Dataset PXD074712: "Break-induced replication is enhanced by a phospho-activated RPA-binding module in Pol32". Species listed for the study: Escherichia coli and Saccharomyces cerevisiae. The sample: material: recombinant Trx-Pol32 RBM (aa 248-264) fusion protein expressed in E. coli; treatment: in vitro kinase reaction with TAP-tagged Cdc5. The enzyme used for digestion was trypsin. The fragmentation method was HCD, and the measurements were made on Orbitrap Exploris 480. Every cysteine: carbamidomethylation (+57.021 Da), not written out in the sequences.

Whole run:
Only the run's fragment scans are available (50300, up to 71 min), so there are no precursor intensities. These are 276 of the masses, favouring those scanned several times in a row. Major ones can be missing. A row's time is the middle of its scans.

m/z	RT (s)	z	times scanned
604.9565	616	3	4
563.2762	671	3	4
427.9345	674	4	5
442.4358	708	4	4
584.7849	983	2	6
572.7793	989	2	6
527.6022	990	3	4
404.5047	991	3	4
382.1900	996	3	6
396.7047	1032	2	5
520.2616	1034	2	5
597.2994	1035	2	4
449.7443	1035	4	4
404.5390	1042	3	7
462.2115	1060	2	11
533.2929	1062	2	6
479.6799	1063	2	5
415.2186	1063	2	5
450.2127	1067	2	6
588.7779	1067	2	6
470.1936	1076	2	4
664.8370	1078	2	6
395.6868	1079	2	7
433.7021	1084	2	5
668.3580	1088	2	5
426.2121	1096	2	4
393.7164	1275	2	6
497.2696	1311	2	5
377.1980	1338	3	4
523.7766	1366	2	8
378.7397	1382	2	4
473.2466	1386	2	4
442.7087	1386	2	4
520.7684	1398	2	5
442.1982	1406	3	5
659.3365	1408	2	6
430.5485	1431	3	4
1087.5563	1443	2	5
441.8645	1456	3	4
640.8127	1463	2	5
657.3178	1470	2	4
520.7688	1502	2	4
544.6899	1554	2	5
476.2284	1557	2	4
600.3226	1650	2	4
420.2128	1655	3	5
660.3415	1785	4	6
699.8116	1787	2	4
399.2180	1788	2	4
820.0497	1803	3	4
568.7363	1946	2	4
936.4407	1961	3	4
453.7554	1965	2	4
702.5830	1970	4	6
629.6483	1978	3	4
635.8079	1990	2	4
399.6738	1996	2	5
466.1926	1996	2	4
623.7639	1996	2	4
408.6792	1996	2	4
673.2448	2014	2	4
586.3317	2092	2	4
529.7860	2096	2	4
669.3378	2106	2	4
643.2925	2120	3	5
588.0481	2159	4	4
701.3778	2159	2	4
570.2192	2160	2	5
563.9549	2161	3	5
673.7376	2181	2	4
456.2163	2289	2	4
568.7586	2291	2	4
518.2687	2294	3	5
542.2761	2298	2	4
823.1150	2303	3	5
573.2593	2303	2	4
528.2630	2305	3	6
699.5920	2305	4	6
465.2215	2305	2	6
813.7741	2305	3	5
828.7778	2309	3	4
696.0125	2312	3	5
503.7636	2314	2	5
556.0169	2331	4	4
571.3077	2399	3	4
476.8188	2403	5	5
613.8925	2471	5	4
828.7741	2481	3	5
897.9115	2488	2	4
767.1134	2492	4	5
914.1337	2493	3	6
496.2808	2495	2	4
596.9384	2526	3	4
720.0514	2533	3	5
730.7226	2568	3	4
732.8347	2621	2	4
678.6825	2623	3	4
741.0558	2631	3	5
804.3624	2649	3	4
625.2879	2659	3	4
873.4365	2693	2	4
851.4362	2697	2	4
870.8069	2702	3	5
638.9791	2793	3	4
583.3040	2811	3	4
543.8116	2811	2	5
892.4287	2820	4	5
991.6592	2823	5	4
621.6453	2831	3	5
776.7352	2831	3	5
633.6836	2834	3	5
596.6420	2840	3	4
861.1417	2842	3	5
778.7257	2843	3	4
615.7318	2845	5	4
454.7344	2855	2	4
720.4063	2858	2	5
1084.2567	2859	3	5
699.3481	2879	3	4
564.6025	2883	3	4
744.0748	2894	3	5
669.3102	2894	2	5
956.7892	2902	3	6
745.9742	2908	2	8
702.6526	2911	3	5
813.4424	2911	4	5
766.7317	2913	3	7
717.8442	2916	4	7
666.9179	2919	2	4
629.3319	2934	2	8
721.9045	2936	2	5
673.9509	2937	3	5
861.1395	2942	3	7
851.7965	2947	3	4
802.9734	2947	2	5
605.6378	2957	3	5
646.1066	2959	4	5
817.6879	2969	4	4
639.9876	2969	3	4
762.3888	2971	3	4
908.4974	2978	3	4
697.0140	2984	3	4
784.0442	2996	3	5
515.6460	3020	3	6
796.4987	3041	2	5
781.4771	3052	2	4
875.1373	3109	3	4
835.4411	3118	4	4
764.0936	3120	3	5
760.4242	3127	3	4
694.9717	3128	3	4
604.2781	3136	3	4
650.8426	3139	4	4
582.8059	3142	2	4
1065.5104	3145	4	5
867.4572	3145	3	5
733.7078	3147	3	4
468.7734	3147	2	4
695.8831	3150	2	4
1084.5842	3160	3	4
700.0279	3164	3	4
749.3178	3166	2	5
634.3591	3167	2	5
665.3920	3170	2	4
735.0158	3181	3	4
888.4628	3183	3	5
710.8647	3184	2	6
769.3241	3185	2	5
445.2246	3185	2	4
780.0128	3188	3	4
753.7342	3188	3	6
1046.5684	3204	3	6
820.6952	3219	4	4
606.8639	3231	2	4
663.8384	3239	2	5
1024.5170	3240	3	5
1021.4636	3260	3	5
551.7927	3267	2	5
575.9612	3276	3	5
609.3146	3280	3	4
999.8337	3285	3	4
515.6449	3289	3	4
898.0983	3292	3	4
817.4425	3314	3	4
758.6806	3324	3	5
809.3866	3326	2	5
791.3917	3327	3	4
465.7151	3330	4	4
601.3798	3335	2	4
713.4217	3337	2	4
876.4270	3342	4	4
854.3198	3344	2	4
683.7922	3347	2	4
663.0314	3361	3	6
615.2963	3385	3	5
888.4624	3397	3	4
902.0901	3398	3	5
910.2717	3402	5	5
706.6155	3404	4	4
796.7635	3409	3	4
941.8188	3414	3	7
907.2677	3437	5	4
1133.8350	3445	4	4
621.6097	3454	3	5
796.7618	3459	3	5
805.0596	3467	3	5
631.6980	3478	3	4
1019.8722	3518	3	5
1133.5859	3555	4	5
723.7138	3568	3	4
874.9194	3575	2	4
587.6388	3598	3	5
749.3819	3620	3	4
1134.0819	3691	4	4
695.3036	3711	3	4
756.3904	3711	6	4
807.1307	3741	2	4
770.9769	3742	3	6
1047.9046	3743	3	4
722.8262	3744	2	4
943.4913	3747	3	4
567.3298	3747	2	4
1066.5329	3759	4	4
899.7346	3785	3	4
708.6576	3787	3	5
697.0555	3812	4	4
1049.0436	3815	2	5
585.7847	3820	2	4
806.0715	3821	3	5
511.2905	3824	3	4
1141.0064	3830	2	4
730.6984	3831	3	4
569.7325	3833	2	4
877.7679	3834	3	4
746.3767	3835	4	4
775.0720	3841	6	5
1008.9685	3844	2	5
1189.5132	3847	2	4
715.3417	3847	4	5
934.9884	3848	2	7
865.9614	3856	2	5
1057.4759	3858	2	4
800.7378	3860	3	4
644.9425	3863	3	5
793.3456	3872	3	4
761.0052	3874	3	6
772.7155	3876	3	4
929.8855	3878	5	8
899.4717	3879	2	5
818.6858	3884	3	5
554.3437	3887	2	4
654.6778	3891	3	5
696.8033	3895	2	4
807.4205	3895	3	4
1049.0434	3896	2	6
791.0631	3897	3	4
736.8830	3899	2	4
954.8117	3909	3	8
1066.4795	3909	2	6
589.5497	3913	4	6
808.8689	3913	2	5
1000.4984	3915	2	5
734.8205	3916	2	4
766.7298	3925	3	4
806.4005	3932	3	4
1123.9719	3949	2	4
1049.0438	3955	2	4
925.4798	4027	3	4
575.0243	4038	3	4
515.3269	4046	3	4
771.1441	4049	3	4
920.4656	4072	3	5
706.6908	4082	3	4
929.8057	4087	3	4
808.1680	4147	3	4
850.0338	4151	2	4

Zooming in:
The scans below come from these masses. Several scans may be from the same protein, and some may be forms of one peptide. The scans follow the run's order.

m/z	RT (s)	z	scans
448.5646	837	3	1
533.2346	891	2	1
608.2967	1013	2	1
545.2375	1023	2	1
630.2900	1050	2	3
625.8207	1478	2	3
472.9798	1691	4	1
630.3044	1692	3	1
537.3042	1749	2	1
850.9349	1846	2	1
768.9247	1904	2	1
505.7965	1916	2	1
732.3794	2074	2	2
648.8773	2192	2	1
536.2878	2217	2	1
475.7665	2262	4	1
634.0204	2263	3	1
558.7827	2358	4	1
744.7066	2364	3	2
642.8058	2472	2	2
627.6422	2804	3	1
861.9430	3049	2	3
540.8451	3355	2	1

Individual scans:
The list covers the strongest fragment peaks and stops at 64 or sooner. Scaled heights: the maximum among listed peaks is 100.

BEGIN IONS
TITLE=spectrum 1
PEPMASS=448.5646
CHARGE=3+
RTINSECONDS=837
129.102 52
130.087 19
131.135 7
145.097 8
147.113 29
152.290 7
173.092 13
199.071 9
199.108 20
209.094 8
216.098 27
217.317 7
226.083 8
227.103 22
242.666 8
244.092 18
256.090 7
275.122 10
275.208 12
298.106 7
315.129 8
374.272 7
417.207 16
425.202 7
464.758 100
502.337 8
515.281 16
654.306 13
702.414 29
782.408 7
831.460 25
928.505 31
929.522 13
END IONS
Putative peptide: NEATPEAEQVKK
Estimated probability: 99%
Alternative assignments: none found
Fragment assignments:
129.10  y1-18
130.09  y1-17
145.10  int AT-28
147.11  y1
173.09  int AT
199.11  int TP
209.09  int PE-18
216.10  a2
226.08  b2-18
227.10  int PE
244.09  b2
275.21  y2
298.11  b3-17
315.13  b3
374.27  y3
464.76  y8^2+
502.34  y4
515.28  y9^2+
654.31  int PEAEQV
702.41  y6
831.46  y7
928.51  y8

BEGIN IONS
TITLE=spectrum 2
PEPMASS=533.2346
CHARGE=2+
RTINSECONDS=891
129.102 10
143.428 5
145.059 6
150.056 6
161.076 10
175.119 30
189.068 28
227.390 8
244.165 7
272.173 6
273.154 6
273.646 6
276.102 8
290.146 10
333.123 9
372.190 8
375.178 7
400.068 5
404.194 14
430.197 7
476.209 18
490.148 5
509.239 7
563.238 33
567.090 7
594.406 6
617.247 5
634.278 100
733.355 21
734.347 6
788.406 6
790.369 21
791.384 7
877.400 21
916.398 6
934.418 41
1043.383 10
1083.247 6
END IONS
Putative peptide: MGSGVASGEDR
Estimated probability: 99%
Alternative assignments: none found
Fragment assignments:
161.08  a2
175.12  y1
189.07  b2
276.10  b3
290.15  y2
333.12  b4
430.20  y9-18^2+
476.21  y4
563.24  y5
617.25  y6-17
634.28  y6
733.36  y7
790.37  y8
877.40  y9
934.42  y10

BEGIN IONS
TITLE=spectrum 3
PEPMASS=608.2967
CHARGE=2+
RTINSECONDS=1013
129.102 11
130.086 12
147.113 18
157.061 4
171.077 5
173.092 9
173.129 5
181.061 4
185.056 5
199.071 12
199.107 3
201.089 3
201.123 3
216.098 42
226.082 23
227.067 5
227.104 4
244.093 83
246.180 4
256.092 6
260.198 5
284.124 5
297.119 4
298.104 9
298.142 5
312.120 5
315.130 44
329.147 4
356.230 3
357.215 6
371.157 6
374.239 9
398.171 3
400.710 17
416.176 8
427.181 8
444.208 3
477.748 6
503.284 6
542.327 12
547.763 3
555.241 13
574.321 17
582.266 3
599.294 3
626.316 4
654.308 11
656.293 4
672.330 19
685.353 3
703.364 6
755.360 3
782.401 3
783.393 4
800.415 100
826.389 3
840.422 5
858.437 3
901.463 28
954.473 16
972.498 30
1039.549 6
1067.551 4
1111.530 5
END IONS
Compared with scan 1, the neutral mass is about 128.09 Da lighter. Shared peaks include scan 1's b2, b3 and y1. Shifted by that mass: that scan's y3 to 246.18 (y2 here), y4 to 374.24 (y3 here), y6 to 574.32 (y5 here), y7 to 703.36 (y6 here), y8 to 800.42 (y7 here).
Putative peptide: NEATPEAEQVK
Estimated probability: 99%
Alternative assignments: none found
Fragment assignments:
129.10  y1-18
130.09  y1-17
147.11  y1
173.09  int AT
199.11  int TP
201.09  int EA
216.10  a2
226.08  b2-18
227.07  b2-17
227.10  int PE
244.09  b2
246.18  y2
297.12  b3-18
298.10  b3-17
298.14  int PEA
315.13  b3
329.15  int AEQ
356.23  y3-18
357.22  y3-17
374.24  y3
398.17  b4-18
400.71  y7^2+
416.18  b4
427.18  int PEAE
477.75  y9-18^2+
503.28  y4
555.24  int PEAEQ
574.32  y5
599.29  precursor-18^2+
654.31  int PEAEQV
685.35  y6-18
703.36  y6
782.40  y7-18
783.39  y7-17
800.42  y7
901.46  y8
972.50  y9

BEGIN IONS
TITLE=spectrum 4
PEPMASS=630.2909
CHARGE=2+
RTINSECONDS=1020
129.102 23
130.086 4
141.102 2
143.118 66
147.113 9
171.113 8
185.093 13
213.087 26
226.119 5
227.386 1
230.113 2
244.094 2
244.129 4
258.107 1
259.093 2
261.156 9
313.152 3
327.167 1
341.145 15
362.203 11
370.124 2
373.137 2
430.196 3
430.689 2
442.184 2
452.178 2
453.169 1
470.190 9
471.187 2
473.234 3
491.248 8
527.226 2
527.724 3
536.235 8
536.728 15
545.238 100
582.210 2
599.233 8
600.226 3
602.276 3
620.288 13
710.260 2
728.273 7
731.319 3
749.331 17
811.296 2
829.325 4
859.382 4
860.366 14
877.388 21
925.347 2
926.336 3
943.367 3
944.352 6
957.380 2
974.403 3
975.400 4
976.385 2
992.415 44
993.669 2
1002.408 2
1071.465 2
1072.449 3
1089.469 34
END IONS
Putative peptide: GIPDQEEETNK
Estimated probability: 99%
Alternative assignments: none found
Fragment assignments:
129.10  y1-18
130.09  y1-17
143.12  a2
147.11  y1
171.11  b2
185.09  int PD-28
213.09  int PD
230.11  int QE-28
244.09  int DQ
244.13  y2-17
258.11  int QE
259.09  int EE
261.16  y2
341.15  int PDQ
362.20  y3
373.14  int DQE
430.20  y7-18^2+
430.69  y7-17^2+
470.19  int PDQE
473.23  y4-18
491.25  y4
536.24  y9-18^2+
536.73  y9-17^2+
545.24  y9^2+
599.23  int PDQEE
602.28  y5-18
620.29  y5
728.27  int PDQEEE
731.32  y6-18
749.33  y6
859.38  y7-18
860.37  y7-17
877.39  y7
974.40  y8-18
992.42  y8
1071.47  y9-18
1072.45  y9-17
1089.47  y9

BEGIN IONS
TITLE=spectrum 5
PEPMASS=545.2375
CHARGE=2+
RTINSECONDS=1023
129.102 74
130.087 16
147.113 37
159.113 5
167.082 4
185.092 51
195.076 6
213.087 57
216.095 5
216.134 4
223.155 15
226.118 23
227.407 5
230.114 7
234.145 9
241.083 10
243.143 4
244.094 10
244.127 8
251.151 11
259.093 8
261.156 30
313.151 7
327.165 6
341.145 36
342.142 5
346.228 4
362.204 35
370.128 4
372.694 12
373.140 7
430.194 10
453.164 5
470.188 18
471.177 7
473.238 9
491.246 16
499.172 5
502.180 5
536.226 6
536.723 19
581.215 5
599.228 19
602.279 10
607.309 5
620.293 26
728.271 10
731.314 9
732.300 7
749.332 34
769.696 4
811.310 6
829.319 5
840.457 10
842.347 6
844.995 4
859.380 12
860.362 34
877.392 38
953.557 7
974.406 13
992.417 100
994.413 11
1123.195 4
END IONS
Compared with scan 4, the neutral mass is about 170.11 Da lighter. Shared peaks include that scan's y1, y2, y3, y4, y5, y6, y7 and y8.
Putative peptide: PDQEEETNK
Estimated probability: 99%
Alternative assignments: none found
Fragment assignments:
129.10  y1-18
130.09  y1-17
147.11  y1
185.09  a2
195.08  b2-18
213.09  b2
241.08  int EE-18
243.14  y2-18
244.09  int DQ
244.13  y2-17
259.09  int EE
261.16  y2
313.15  a3
341.15  b3
362.20  y3
430.19  y7-18^2+
453.16  b4-17
470.19  b4
473.24  y4-18
491.25  y4
502.18  int DQEE
536.72  precursor-17^2+
581.22  b5-18
599.23  b5
602.28  y5-18
620.29  y5
728.27  b6
731.31  y6-18
732.30  y6-17
749.33  y6
811.31  b7-18
829.32  b7
859.38  y7-18
860.36  y7-17
877.39  y7
974.41  y8-18
992.42  y8

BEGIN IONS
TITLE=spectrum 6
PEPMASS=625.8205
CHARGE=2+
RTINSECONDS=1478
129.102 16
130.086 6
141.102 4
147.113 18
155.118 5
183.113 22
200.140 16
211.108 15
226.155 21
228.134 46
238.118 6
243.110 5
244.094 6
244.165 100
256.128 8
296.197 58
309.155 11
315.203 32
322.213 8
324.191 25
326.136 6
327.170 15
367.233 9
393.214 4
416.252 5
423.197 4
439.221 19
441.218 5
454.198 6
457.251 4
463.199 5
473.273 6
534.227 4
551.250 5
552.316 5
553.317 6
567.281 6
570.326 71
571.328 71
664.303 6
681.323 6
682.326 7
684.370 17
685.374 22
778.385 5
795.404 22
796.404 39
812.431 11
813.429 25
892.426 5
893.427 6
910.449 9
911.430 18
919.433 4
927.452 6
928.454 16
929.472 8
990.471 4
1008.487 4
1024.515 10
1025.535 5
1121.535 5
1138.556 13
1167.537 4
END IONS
Putative peptide: FLPNPHWDPK
Estimated probability: 80%
Alternative assignments: something else [20%]
Fragment assignments:
129.10  y1-18
130.09  y1-17
147.11  y1
226.16  y2-18
244.17  y2
682.33  y5
893.43  y7
990.47  y8

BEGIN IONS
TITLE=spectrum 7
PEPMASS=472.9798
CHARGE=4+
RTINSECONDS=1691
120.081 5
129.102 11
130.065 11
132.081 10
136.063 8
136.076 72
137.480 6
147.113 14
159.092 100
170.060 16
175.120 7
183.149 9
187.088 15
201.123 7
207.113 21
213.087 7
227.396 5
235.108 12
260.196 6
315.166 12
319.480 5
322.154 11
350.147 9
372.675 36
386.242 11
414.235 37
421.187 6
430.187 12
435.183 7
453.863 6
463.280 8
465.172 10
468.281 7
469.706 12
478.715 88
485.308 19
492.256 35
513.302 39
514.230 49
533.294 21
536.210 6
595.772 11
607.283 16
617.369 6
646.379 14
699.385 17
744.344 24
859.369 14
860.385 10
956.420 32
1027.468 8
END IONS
Putative peptide: KGEVVWYAPDHDYGPR
Estimated probability: 99%
Alternative assignments: none found
Fragment assignments:
136.08  Imm-Y
159.09  Imm-W
175.12  y1
207.11  int YA-28
213.09  int PD
235.11  int YA
315.17  b3
319.48  y8^3+
322.15  int WY-28
350.15  int WY
372.68  y6^2+
386.24  a4
414.24  b4
421.19  y7-18^2+
430.19  y7^2+
465.17  int PDHD
469.71  y8-18^2+
478.72  y8^2+
485.31  a5
492.26  y4
513.30  b5
514.23  y9^2+
595.77  y10^2+
607.28  y5
699.39  b6
744.34  y6
859.37  y7
956.42  y8
1027.47  y9

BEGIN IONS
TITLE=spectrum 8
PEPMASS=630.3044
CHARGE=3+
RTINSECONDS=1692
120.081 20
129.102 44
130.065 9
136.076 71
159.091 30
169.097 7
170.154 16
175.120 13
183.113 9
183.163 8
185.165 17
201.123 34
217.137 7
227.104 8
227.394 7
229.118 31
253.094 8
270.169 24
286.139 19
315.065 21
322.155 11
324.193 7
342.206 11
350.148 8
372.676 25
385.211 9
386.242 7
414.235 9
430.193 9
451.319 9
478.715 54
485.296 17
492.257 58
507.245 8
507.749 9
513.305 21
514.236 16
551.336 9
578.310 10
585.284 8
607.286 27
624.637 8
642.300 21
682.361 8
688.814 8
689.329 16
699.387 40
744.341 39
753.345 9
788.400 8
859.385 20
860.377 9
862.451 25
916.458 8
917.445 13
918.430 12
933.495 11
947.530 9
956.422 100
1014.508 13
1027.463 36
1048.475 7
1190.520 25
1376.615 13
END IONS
Same neutral mass as scan 7, in a different charge state and at about the same time. The peaks in common include scan 7's y6, y6^2+, y7, y7^2+, y8, y8^2+, y9 and y9^2+.
Putative peptide: KGEVVWYAPDHDYGPR
Estimated probability: 99%
Alternative assignments: none found
Fragment assignments:
136.08  Imm-Y
159.09  Imm-W
169.10  b2-17
175.12  y1
201.12  int EV-28
229.12  int EV
253.09  int DH
286.14  int GEV
350.15  int PDH
372.68  y6^2+
385.21  int GEVV
386.24  a4
414.24  b4
430.19  y7^2+
478.72  y8^2+
492.26  y4
513.31  b5
514.24  y9^2+
607.29  y5
624.64  precursor-17^3+
682.36  b6-17
688.81  y11^2+
699.39  b6
744.34  y6
859.39  y7
862.45  b7
916.46  b8-17
933.50  b8
956.42  y8
1027.46  y9
1190.52  y10
1376.62  y11

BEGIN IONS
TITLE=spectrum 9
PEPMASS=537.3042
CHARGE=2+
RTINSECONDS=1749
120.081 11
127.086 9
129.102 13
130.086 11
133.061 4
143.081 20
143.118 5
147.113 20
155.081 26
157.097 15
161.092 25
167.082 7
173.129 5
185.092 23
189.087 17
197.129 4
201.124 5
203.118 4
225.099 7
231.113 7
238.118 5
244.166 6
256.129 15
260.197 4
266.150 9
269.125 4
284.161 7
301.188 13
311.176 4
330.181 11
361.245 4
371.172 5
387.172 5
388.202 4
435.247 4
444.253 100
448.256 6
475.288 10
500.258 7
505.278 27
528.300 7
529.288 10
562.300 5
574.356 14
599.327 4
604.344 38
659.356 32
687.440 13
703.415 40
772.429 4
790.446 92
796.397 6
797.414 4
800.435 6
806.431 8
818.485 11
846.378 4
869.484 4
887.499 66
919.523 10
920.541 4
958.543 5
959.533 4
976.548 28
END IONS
Putative peptide: PGTMLVNTIK
Estimated probability: 99%
Alternative assignments: none found
Fragment assignments:
127.09  a2
129.10  y1-18
130.09  y1-17
147.11  y1
155.08  b2
238.12  b3-18
256.13  b3
260.20  y2
361.25  y3
387.17  b4
475.29  y4
500.26  b5
528.30  precursor-18^2+
574.36  y5
599.33  b6
687.44  y6
796.40  b8-18
818.49  y7
919.52  y8
958.54  y9-18
959.53  y9-17
976.55  y9

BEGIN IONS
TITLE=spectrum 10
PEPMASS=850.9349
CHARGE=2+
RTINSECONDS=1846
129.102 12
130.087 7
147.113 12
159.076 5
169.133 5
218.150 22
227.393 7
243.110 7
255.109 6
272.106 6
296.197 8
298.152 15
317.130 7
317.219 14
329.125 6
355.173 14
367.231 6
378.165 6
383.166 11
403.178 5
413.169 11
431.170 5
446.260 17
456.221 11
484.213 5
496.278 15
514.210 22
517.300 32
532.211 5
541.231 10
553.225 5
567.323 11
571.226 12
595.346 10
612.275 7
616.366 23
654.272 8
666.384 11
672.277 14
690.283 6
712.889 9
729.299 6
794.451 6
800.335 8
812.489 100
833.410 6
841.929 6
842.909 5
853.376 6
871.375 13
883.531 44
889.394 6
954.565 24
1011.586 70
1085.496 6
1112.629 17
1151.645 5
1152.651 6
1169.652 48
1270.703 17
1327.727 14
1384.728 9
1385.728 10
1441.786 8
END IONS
Putative peptide: AGMGGGTGTGAAPVVAEVAK
Estimated probability: 99%
Alternative assignments: none found
Fragment assignments:
129.10  y1-18
130.09  y1-17
147.11  y1
159.08  int GT
218.15  y2
296.20  int PVV
317.13  b4
317.22  y3
403.18  a6
431.17  b6
446.26  y4
496.28  int PVVAE
514.21  b7-18
517.30  y5
532.21  b7
571.23  b8-18
595.35  int PVVAEV
616.37  y6
672.28  b9-18
690.28  b9
729.30  b10-18
800.34  b11-18
812.49  y8
841.93  precursor-18^2+
871.38  b12-18
883.53  y9
889.39  b12
954.57  y10
1011.59  y11
1085.50  b14
1112.63  y12
1151.65  y13-18
1152.65  y13-18 isotope
1169.65  y13
1270.70  y14
1327.73  y15
1384.73  y16
1385.73  y16 isotope
1441.79  y17

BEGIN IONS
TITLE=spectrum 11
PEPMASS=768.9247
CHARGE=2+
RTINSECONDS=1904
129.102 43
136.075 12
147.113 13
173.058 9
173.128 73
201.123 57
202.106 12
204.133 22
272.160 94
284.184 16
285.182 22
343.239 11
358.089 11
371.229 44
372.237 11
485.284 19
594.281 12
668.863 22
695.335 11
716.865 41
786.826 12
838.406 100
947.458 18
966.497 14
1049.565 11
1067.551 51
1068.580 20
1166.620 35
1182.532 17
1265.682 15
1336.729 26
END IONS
Putative peptide: TVAVVTKPFNFEGK
Estimated probability: 99%
Alternative assignments: none found
Fragment assignments:
129.10  y1-18
147.11  y1
173.13  a2
201.12  b2
204.13  y2
272.16  b3
371.23  b4
594.28  y5
668.86  y12^2+
838.41  y7
966.50  y8
1067.55  y9
1166.62  y10
1265.68  y11
1336.73  y12

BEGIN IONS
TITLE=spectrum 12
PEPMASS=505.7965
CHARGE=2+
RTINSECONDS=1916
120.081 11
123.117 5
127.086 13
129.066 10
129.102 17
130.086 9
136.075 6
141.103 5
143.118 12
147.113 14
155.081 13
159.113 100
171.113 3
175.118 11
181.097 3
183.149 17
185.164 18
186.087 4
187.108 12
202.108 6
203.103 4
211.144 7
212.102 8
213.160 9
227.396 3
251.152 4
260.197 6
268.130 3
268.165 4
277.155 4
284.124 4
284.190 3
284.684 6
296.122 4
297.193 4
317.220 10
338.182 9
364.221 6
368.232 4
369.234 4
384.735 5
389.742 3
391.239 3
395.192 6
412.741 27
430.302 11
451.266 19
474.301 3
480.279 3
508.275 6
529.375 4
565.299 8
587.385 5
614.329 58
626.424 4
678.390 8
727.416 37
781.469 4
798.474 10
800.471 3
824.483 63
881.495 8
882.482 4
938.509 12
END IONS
Putative peptide: SVD[Dehydrated]TPVIGLK
Estimated probability: 60%
Alternative assignments: SVDT[Dehydrated]PVIGLK [30%]
Positional isomers that this scan does not fully resolve.
Fragment assignments for the leading candidate:
129.10  y1-18
130.09  y1-17
147.11  y1
159.11  a2
187.11  b2
260.20  y2
284.12  b3
296.12  int D[Dehydrated]TP
317.22  y3
395.19  int VD[Dehydrated]TP
430.30  y4
529.38  y5
626.42  y6
824.48  y8

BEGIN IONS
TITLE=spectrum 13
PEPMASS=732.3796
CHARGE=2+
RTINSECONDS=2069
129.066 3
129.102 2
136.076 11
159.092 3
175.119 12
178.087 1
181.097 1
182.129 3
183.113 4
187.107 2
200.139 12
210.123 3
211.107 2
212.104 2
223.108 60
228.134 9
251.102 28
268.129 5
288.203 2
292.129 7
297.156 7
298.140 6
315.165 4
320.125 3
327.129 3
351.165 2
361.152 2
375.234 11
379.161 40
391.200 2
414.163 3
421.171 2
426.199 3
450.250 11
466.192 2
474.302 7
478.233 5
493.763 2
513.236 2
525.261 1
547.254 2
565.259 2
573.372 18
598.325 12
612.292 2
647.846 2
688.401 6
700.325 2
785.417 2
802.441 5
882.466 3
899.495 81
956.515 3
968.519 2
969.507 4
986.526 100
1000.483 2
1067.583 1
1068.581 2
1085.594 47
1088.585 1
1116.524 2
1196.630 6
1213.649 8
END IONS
Putative peptide: SYQVSPNDVVSIR
Estimated probability: 99%
Alternative assignments: none found
Fragment assignments:
136.08  Imm-Y
175.12  y1
187.11  int VS
200.14  int QV-28
212.10  int PN
223.11  a2
228.13  int QV
251.10  b2
288.20  y2
292.13  int YQ
297.16  int QVS-18
315.17  int QVS
327.13  int PND
351.17  a3
361.15  b3-18
375.23  y3
379.16  b3
391.20  int YQV
414.16  int SPND
426.20  int PNDV
450.25  y8^2+
474.30  y4
478.23  b4
493.76  y9^2+
547.25  b5-18
565.26  b5
573.37  y5
598.33  y11-18^2+
688.40  y6
785.42  y7-17
802.44  y7
882.47  y8-17
899.50  y8
968.52  y9-18
969.51  y9-17
986.53  y9
1067.58  y10-18
1085.59  y10
1196.63  y11-17
1213.65  y11

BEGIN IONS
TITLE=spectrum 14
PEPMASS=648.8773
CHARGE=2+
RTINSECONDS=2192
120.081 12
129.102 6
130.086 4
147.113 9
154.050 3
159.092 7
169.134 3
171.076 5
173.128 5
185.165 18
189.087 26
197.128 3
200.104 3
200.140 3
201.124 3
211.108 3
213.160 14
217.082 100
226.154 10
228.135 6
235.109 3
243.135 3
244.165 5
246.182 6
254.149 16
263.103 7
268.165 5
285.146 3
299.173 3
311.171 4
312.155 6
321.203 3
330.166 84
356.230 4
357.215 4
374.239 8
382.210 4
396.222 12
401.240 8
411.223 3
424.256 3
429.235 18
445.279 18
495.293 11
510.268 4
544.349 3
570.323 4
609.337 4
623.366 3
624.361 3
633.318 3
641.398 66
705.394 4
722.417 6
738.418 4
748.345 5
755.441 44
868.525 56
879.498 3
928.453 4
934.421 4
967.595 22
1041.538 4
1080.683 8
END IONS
Putative peptide: SELVLNPVAQVK
Estimated probability: 99%
Alternative assignments: none found
Fragment assignments:
129.10  y1-18
130.09  y1-17
147.11  y1
169.13  int PV-28
185.17  int LV-28
189.09  a2
197.13  int PV
200.10  int AQ
200.14  int LN-28
213.16  int LV
217.08  b2
228.14  int LN
243.14  int EL
246.18  y2
268.17  int PVA
299.17  int VAQ
311.17  int NPV
312.16  b3-18
321.20  y6^2+
330.17  b3
356.23  y3-18
357.22  y3-17
374.24  y3
382.21  int NPVA
396.22  int PVAQ
401.24  a4
411.22  b4-18
424.26  int VLNP
429.24  b4
445.28  y4
495.29  int PVAQV
544.35  y5
641.40  y6
738.42  y7-17
755.44  y7
868.53  y8
967.60  y9
1080.68  y10

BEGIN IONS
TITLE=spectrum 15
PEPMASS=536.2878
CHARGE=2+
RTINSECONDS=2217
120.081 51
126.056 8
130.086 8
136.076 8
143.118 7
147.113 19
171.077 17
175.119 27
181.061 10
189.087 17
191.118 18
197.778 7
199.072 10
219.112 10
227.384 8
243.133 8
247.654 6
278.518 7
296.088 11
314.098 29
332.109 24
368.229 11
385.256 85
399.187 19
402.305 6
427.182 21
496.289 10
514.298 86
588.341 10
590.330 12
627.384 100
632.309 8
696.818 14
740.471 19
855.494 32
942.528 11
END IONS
Putative peptide: ESDLLEPLR
Estimated probability: 99%
Alternative assignments: none found
Fragment assignments:
175.12  y1
189.09  a2
199.07  b2-18
243.13  int LE
314.10  b3-18
332.11  b3
368.23  y3-17
385.26  y3
427.18  b4-18
496.29  y4-18
514.30  y4
627.38  y5
740.47  y6
855.49  y7
942.53  y8

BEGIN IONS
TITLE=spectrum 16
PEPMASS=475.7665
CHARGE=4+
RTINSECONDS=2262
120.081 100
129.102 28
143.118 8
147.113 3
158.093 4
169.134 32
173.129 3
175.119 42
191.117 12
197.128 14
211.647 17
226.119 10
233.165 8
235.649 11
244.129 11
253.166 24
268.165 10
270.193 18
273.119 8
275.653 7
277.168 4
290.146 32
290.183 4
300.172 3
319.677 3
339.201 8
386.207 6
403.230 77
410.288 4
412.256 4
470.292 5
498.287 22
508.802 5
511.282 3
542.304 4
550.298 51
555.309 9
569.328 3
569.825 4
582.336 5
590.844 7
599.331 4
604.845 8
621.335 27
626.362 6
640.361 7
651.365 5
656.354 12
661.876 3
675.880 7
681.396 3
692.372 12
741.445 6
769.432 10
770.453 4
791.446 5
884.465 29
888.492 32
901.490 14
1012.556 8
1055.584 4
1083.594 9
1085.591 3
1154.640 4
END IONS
Putative peptide: LRPMTGLDKPVAAFLDR
Estimated probability: 99%
Alternative assignments: none found
Fragment assignments:
120.08  Imm-F
158.09  y1-17
169.13  int PV-28
175.12  y1
197.13  int PV
244.13  int DK
253.17  b2-17
268.17  int PVA
270.19  b2
273.12  y2-17
275.65  y4^2+
290.15  y2
300.17  b5^2+
319.68  b6-18^2+
339.20  int PVAA
386.21  y3-17
403.23  y3
470.29  a4
498.29  b4
508.80  y9^2+
550.30  y4
555.31  b10^2+
599.33  b5
604.85  b11^2+
621.34  y5
640.36  b12^2+
651.37  y12^2+
656.35  b6
675.88  b13^2+
692.37  y6
741.45  a7
769.43  b7
791.45  y7
884.47  b8
888.49  y8
1012.56  b9

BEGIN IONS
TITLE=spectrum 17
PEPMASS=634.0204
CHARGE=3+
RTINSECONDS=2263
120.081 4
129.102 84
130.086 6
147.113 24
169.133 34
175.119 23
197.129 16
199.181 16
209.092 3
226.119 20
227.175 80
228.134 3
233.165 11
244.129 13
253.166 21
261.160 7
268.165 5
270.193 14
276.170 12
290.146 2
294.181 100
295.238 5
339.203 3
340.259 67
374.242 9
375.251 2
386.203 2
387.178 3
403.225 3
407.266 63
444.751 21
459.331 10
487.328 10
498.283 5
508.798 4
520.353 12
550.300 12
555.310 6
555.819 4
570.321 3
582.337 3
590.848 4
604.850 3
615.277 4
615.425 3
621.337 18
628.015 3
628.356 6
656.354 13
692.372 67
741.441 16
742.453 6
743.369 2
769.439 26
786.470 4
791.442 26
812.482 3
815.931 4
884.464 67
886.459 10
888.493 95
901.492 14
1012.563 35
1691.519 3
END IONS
Same neutral mass as scan 16, at another charge and at about the same time. Recurring here: that scan's y2, y3, y4, y5, y6, y7, y8 and y9^2+.
Putative peptide: LRPMTGLDKPVAAFLDR
Estimated probability: 99%
Alternative assignments: none found
Fragment assignments:
120.08  Imm-F
169.13  int PV-28
175.12  y1
197.13  int PV
233.17  int FL-28
244.13  int DK
253.17  b2-17
261.16  int FL
268.17  int PVA
270.19  b2
290.15  y2
339.20  int PVAA
386.20  y3-17
403.23  y3
444.75  y8^2+
498.28  b4
508.80  y9^2+
550.30  y4
555.31  b10^2+
604.85  b11^2+
615.28  int PMTGLD
621.34  y5
628.02  precursor-18^3+
628.36  a6
656.35  b6
692.37  y6
741.44  a7
769.44  b7
791.44  y7
815.93  y15^2+
884.46  b8
888.49  y8
1012.56  b9

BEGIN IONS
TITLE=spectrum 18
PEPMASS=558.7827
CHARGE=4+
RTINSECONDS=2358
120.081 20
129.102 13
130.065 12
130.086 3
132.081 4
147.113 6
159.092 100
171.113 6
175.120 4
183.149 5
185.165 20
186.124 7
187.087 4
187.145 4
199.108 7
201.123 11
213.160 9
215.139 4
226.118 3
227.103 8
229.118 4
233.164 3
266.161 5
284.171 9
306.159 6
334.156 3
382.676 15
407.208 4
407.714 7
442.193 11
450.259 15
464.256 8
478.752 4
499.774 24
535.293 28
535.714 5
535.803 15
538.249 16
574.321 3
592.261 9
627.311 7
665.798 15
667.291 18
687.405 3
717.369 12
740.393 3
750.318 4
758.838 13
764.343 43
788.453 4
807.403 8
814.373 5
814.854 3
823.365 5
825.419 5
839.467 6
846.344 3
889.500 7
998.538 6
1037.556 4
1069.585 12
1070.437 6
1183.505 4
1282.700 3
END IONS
Putative peptide: ITIHHDPIAAVNWPEMTMR
Estimated probability: 99%
Alternative assignments: none found
Fragment assignments:
159.09  Imm-W
171.11  int AV
175.12  y1
187.15  a2
199.11  int PE-28
215.14  b2
227.10  int PE
306.16  y2
382.68  y6^2+
407.21  y3
407.71  b7^2+
464.26  b8^2+
499.77  b9^2+
535.29  b10^2+
538.25  y4
667.29  y5
717.37  b6
764.34  y6
998.54  b9
1069.59  b10
1282.70  b12

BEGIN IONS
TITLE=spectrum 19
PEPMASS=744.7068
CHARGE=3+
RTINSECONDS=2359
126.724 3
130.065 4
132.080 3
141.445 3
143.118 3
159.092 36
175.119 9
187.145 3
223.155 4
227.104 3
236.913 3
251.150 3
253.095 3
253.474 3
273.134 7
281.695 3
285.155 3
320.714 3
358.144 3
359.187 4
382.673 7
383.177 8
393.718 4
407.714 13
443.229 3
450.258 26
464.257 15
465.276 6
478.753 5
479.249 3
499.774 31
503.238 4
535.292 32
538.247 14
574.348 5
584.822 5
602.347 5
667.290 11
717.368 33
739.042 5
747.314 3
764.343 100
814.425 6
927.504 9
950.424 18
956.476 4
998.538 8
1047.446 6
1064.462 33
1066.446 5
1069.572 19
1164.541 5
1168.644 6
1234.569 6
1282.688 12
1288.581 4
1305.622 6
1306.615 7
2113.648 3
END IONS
Same neutral mass as scan 18, at another charge and at about the same time. The peaks in common include scan 18's b10, b10^2+, b12, y1, y4, y5, y6 and y6^2+.
Putative peptide: ITIHHDPIAAVNWPEMTMR
Estimated probability: 99%
Alternative assignments: none found
Fragment assignments:
159.09  Imm-W
175.12  y1
187.15  a2
223.16  int IH-28
227.10  int PE
251.15  int IH
253.10  int HD
285.16  int AVN
358.14  int PEM
359.19  b6^2+
382.67  y6^2+
407.71  b7^2+
464.26  b8^2+
465.28  b4
499.77  b9^2+
503.24  int IHHD
535.29  b10^2+
538.25  y4
574.35  a5
584.82  b11^2+
602.35  b5
667.29  y5
717.37  b6
747.31  y6-17
764.34  y6
814.43  b7
927.50  b8
950.42  y7
998.54  b9
1047.45  y8-17
1064.46  y8
1069.57  b10
1168.64  b11
1234.57  y10
1282.69  b12
1288.58  y11-17

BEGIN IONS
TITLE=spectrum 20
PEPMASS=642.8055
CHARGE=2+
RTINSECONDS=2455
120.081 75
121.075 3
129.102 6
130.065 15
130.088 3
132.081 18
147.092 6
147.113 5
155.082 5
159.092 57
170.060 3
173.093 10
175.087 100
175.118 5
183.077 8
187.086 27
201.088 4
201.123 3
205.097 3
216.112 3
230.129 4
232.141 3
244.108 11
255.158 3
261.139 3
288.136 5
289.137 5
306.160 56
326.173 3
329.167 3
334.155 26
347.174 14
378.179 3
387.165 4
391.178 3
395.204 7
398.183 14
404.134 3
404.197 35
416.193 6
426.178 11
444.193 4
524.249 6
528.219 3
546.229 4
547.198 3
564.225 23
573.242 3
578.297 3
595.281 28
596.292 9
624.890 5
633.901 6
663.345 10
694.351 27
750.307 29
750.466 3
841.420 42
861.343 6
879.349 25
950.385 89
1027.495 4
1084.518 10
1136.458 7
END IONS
Putative peptide: EAGWFVAEYGR
Estimated probability: 99%
Alternative assignments: none found
Fragment assignments:
120.08  Imm-F
159.09  Imm-W
173.09  a2
175.12  y1
183.08  b2-18
201.09  b2
232.14  y2
289.14  y5-18^2+
378.18  y3-17
391.18  int GWF
395.20  y3
416.19  a4
426.18  b4-18
444.19  b4
524.25  y4
573.24  b5-18
595.28  y5
694.35  y6
841.42  y7
1027.50  y8
1084.52  y9

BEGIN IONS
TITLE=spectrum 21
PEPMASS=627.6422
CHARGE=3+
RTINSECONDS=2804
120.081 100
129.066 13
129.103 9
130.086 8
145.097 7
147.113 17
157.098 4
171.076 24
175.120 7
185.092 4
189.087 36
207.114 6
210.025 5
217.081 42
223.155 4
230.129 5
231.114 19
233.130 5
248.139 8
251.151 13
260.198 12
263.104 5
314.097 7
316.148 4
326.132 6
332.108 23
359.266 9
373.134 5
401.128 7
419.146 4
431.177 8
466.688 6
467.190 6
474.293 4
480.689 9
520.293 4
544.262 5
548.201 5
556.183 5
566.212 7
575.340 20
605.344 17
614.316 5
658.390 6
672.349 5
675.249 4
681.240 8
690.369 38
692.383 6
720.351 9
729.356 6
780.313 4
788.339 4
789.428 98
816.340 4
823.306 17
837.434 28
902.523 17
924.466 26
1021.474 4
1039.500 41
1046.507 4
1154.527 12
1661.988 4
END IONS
Putative peptide: unassigned

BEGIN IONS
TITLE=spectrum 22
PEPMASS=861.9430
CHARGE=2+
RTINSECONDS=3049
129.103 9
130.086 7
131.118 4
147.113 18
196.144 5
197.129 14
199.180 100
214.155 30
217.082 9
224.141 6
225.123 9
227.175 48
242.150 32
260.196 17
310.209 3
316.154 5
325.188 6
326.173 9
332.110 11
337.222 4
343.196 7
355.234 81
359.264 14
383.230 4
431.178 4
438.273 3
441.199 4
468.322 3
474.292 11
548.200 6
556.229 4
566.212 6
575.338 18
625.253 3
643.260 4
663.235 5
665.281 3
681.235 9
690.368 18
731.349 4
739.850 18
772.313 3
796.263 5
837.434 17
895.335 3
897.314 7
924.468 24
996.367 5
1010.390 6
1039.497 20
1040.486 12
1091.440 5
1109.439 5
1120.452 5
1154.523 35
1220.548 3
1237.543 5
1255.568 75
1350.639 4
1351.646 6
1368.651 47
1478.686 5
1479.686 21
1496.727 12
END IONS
Putative peptide: IIQLTDDSFDTDVLK
Estimated probability: 75%
Alternative assignments: something else [25%]
Fragment assignments:
129.10  y1-18
130.09  y1-17
147.11  y1
199.18  a2
214.16  int IQ-28
217.08  int TD
227.18  b2
242.15  int IQ
260.20  y2
325.19  int QLT-18
332.11  int TDD
337.22  b3-18
343.20  int QLT
355.23  b3
359.26  y3
431.18  int DTDV
468.32  b4
474.29  y4
575.34  y5
690.37  y6
739.85  y13-18^2+
837.43  y7
924.47  y8
1039.50  y9
1154.52  y10
1255.57  y11
1350.64  y12-18
1351.65  y12-18 isotope
1368.65  y12
1478.69  y13-18
1479.69  y13-17

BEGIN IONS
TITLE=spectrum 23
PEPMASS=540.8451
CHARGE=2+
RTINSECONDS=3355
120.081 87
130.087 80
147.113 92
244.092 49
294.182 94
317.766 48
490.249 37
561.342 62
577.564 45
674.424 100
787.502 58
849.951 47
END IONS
Putative peptide: LVAVKYIFK
Estimated probability: 45%
Alternative assignments: something else [55%]
Fragment assignments:
120.08  Imm-F
130.09  y1-17
147.11  y1
294.18  y2
674.42  b6
787.50  b7

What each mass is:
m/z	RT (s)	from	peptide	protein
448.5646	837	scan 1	NEATPEAEQVKK	ZEO1
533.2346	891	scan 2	MGSGVASGEDR	ftsZ
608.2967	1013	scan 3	NEATPEAEQVK	ZEO1
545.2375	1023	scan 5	PDQEEETNK	cydA
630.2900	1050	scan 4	GIPDQEEETNK	cydA
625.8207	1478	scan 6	FLPNPHWDPK (uncertain)	rapZ, if the peptide is right
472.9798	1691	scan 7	KGEVVWYAPDHDYGPR	lpxL
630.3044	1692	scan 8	KGEVVWYAPDHDYGPR	lpxL
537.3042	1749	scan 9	PGTMLVNTIK	fruB
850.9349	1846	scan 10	AGMGGGTGTGAAPVVAEVAK	ftsZ
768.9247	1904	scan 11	TVAVVTKPFNFEGK	ftsZ
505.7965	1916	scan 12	SVD[Dehydrated]TPVIGLK (site uncertain)	cydA
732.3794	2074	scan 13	SYQVSPNDVVSIR	rpsD
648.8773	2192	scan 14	SELVLNPVAQVK	cydA
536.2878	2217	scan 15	ESDLLEPLR	rapZ
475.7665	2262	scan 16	LRPMTGLDKPVAAFLDR	rapZ
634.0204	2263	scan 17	LRPMTGLDKPVAAFLDR	rapZ
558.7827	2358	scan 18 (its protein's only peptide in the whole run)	ITIHHDPIAAVNWPEMTMR	cusF (rests on one peptide)
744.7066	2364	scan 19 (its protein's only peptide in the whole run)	ITIHHDPIAAVNWPEMTMR	cusF (rests on one peptide)
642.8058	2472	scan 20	EAGWFVAEYGR	cydA
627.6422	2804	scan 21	not assigned	-
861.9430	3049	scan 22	IIQLTDDSFDTDVLK (uncertain)	-
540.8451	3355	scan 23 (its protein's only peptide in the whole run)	LVAVKYIFK (only a guess)	KSP1, if the peptide is right (rests on one peptide)

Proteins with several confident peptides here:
- Scans 1 and 3: 2 peptides of Protein ZEO1 (ZEO1, Q08245, Saccharomyces cerevisiae). These scans cover residues 46-57 of its 113 residues.
- Scans 2, 10 and 11: 3 peptides of Cell division protein FtsZ (ftsZ, P0A9A8). These scans cover residues 102-121, 127-140 and 225-235 of its 383 residues.
- Scans 4, 5, 12, 14 and 20: 5 peptides of Cytochrome bd-I ubiquinol oxidase subunit 1 (cydA, P0ABJ9). These scans cover residues 172-183, 273-283, 299-308 and 438-448 of its 522 residues.
- Scans 15, 16 and 17: 2 peptides of RNase adapter protein RapZ (rapZ, P0A896). These scans cover residues 119-127 and 195-211 of its 284 residues. Scan 6 may belong here too.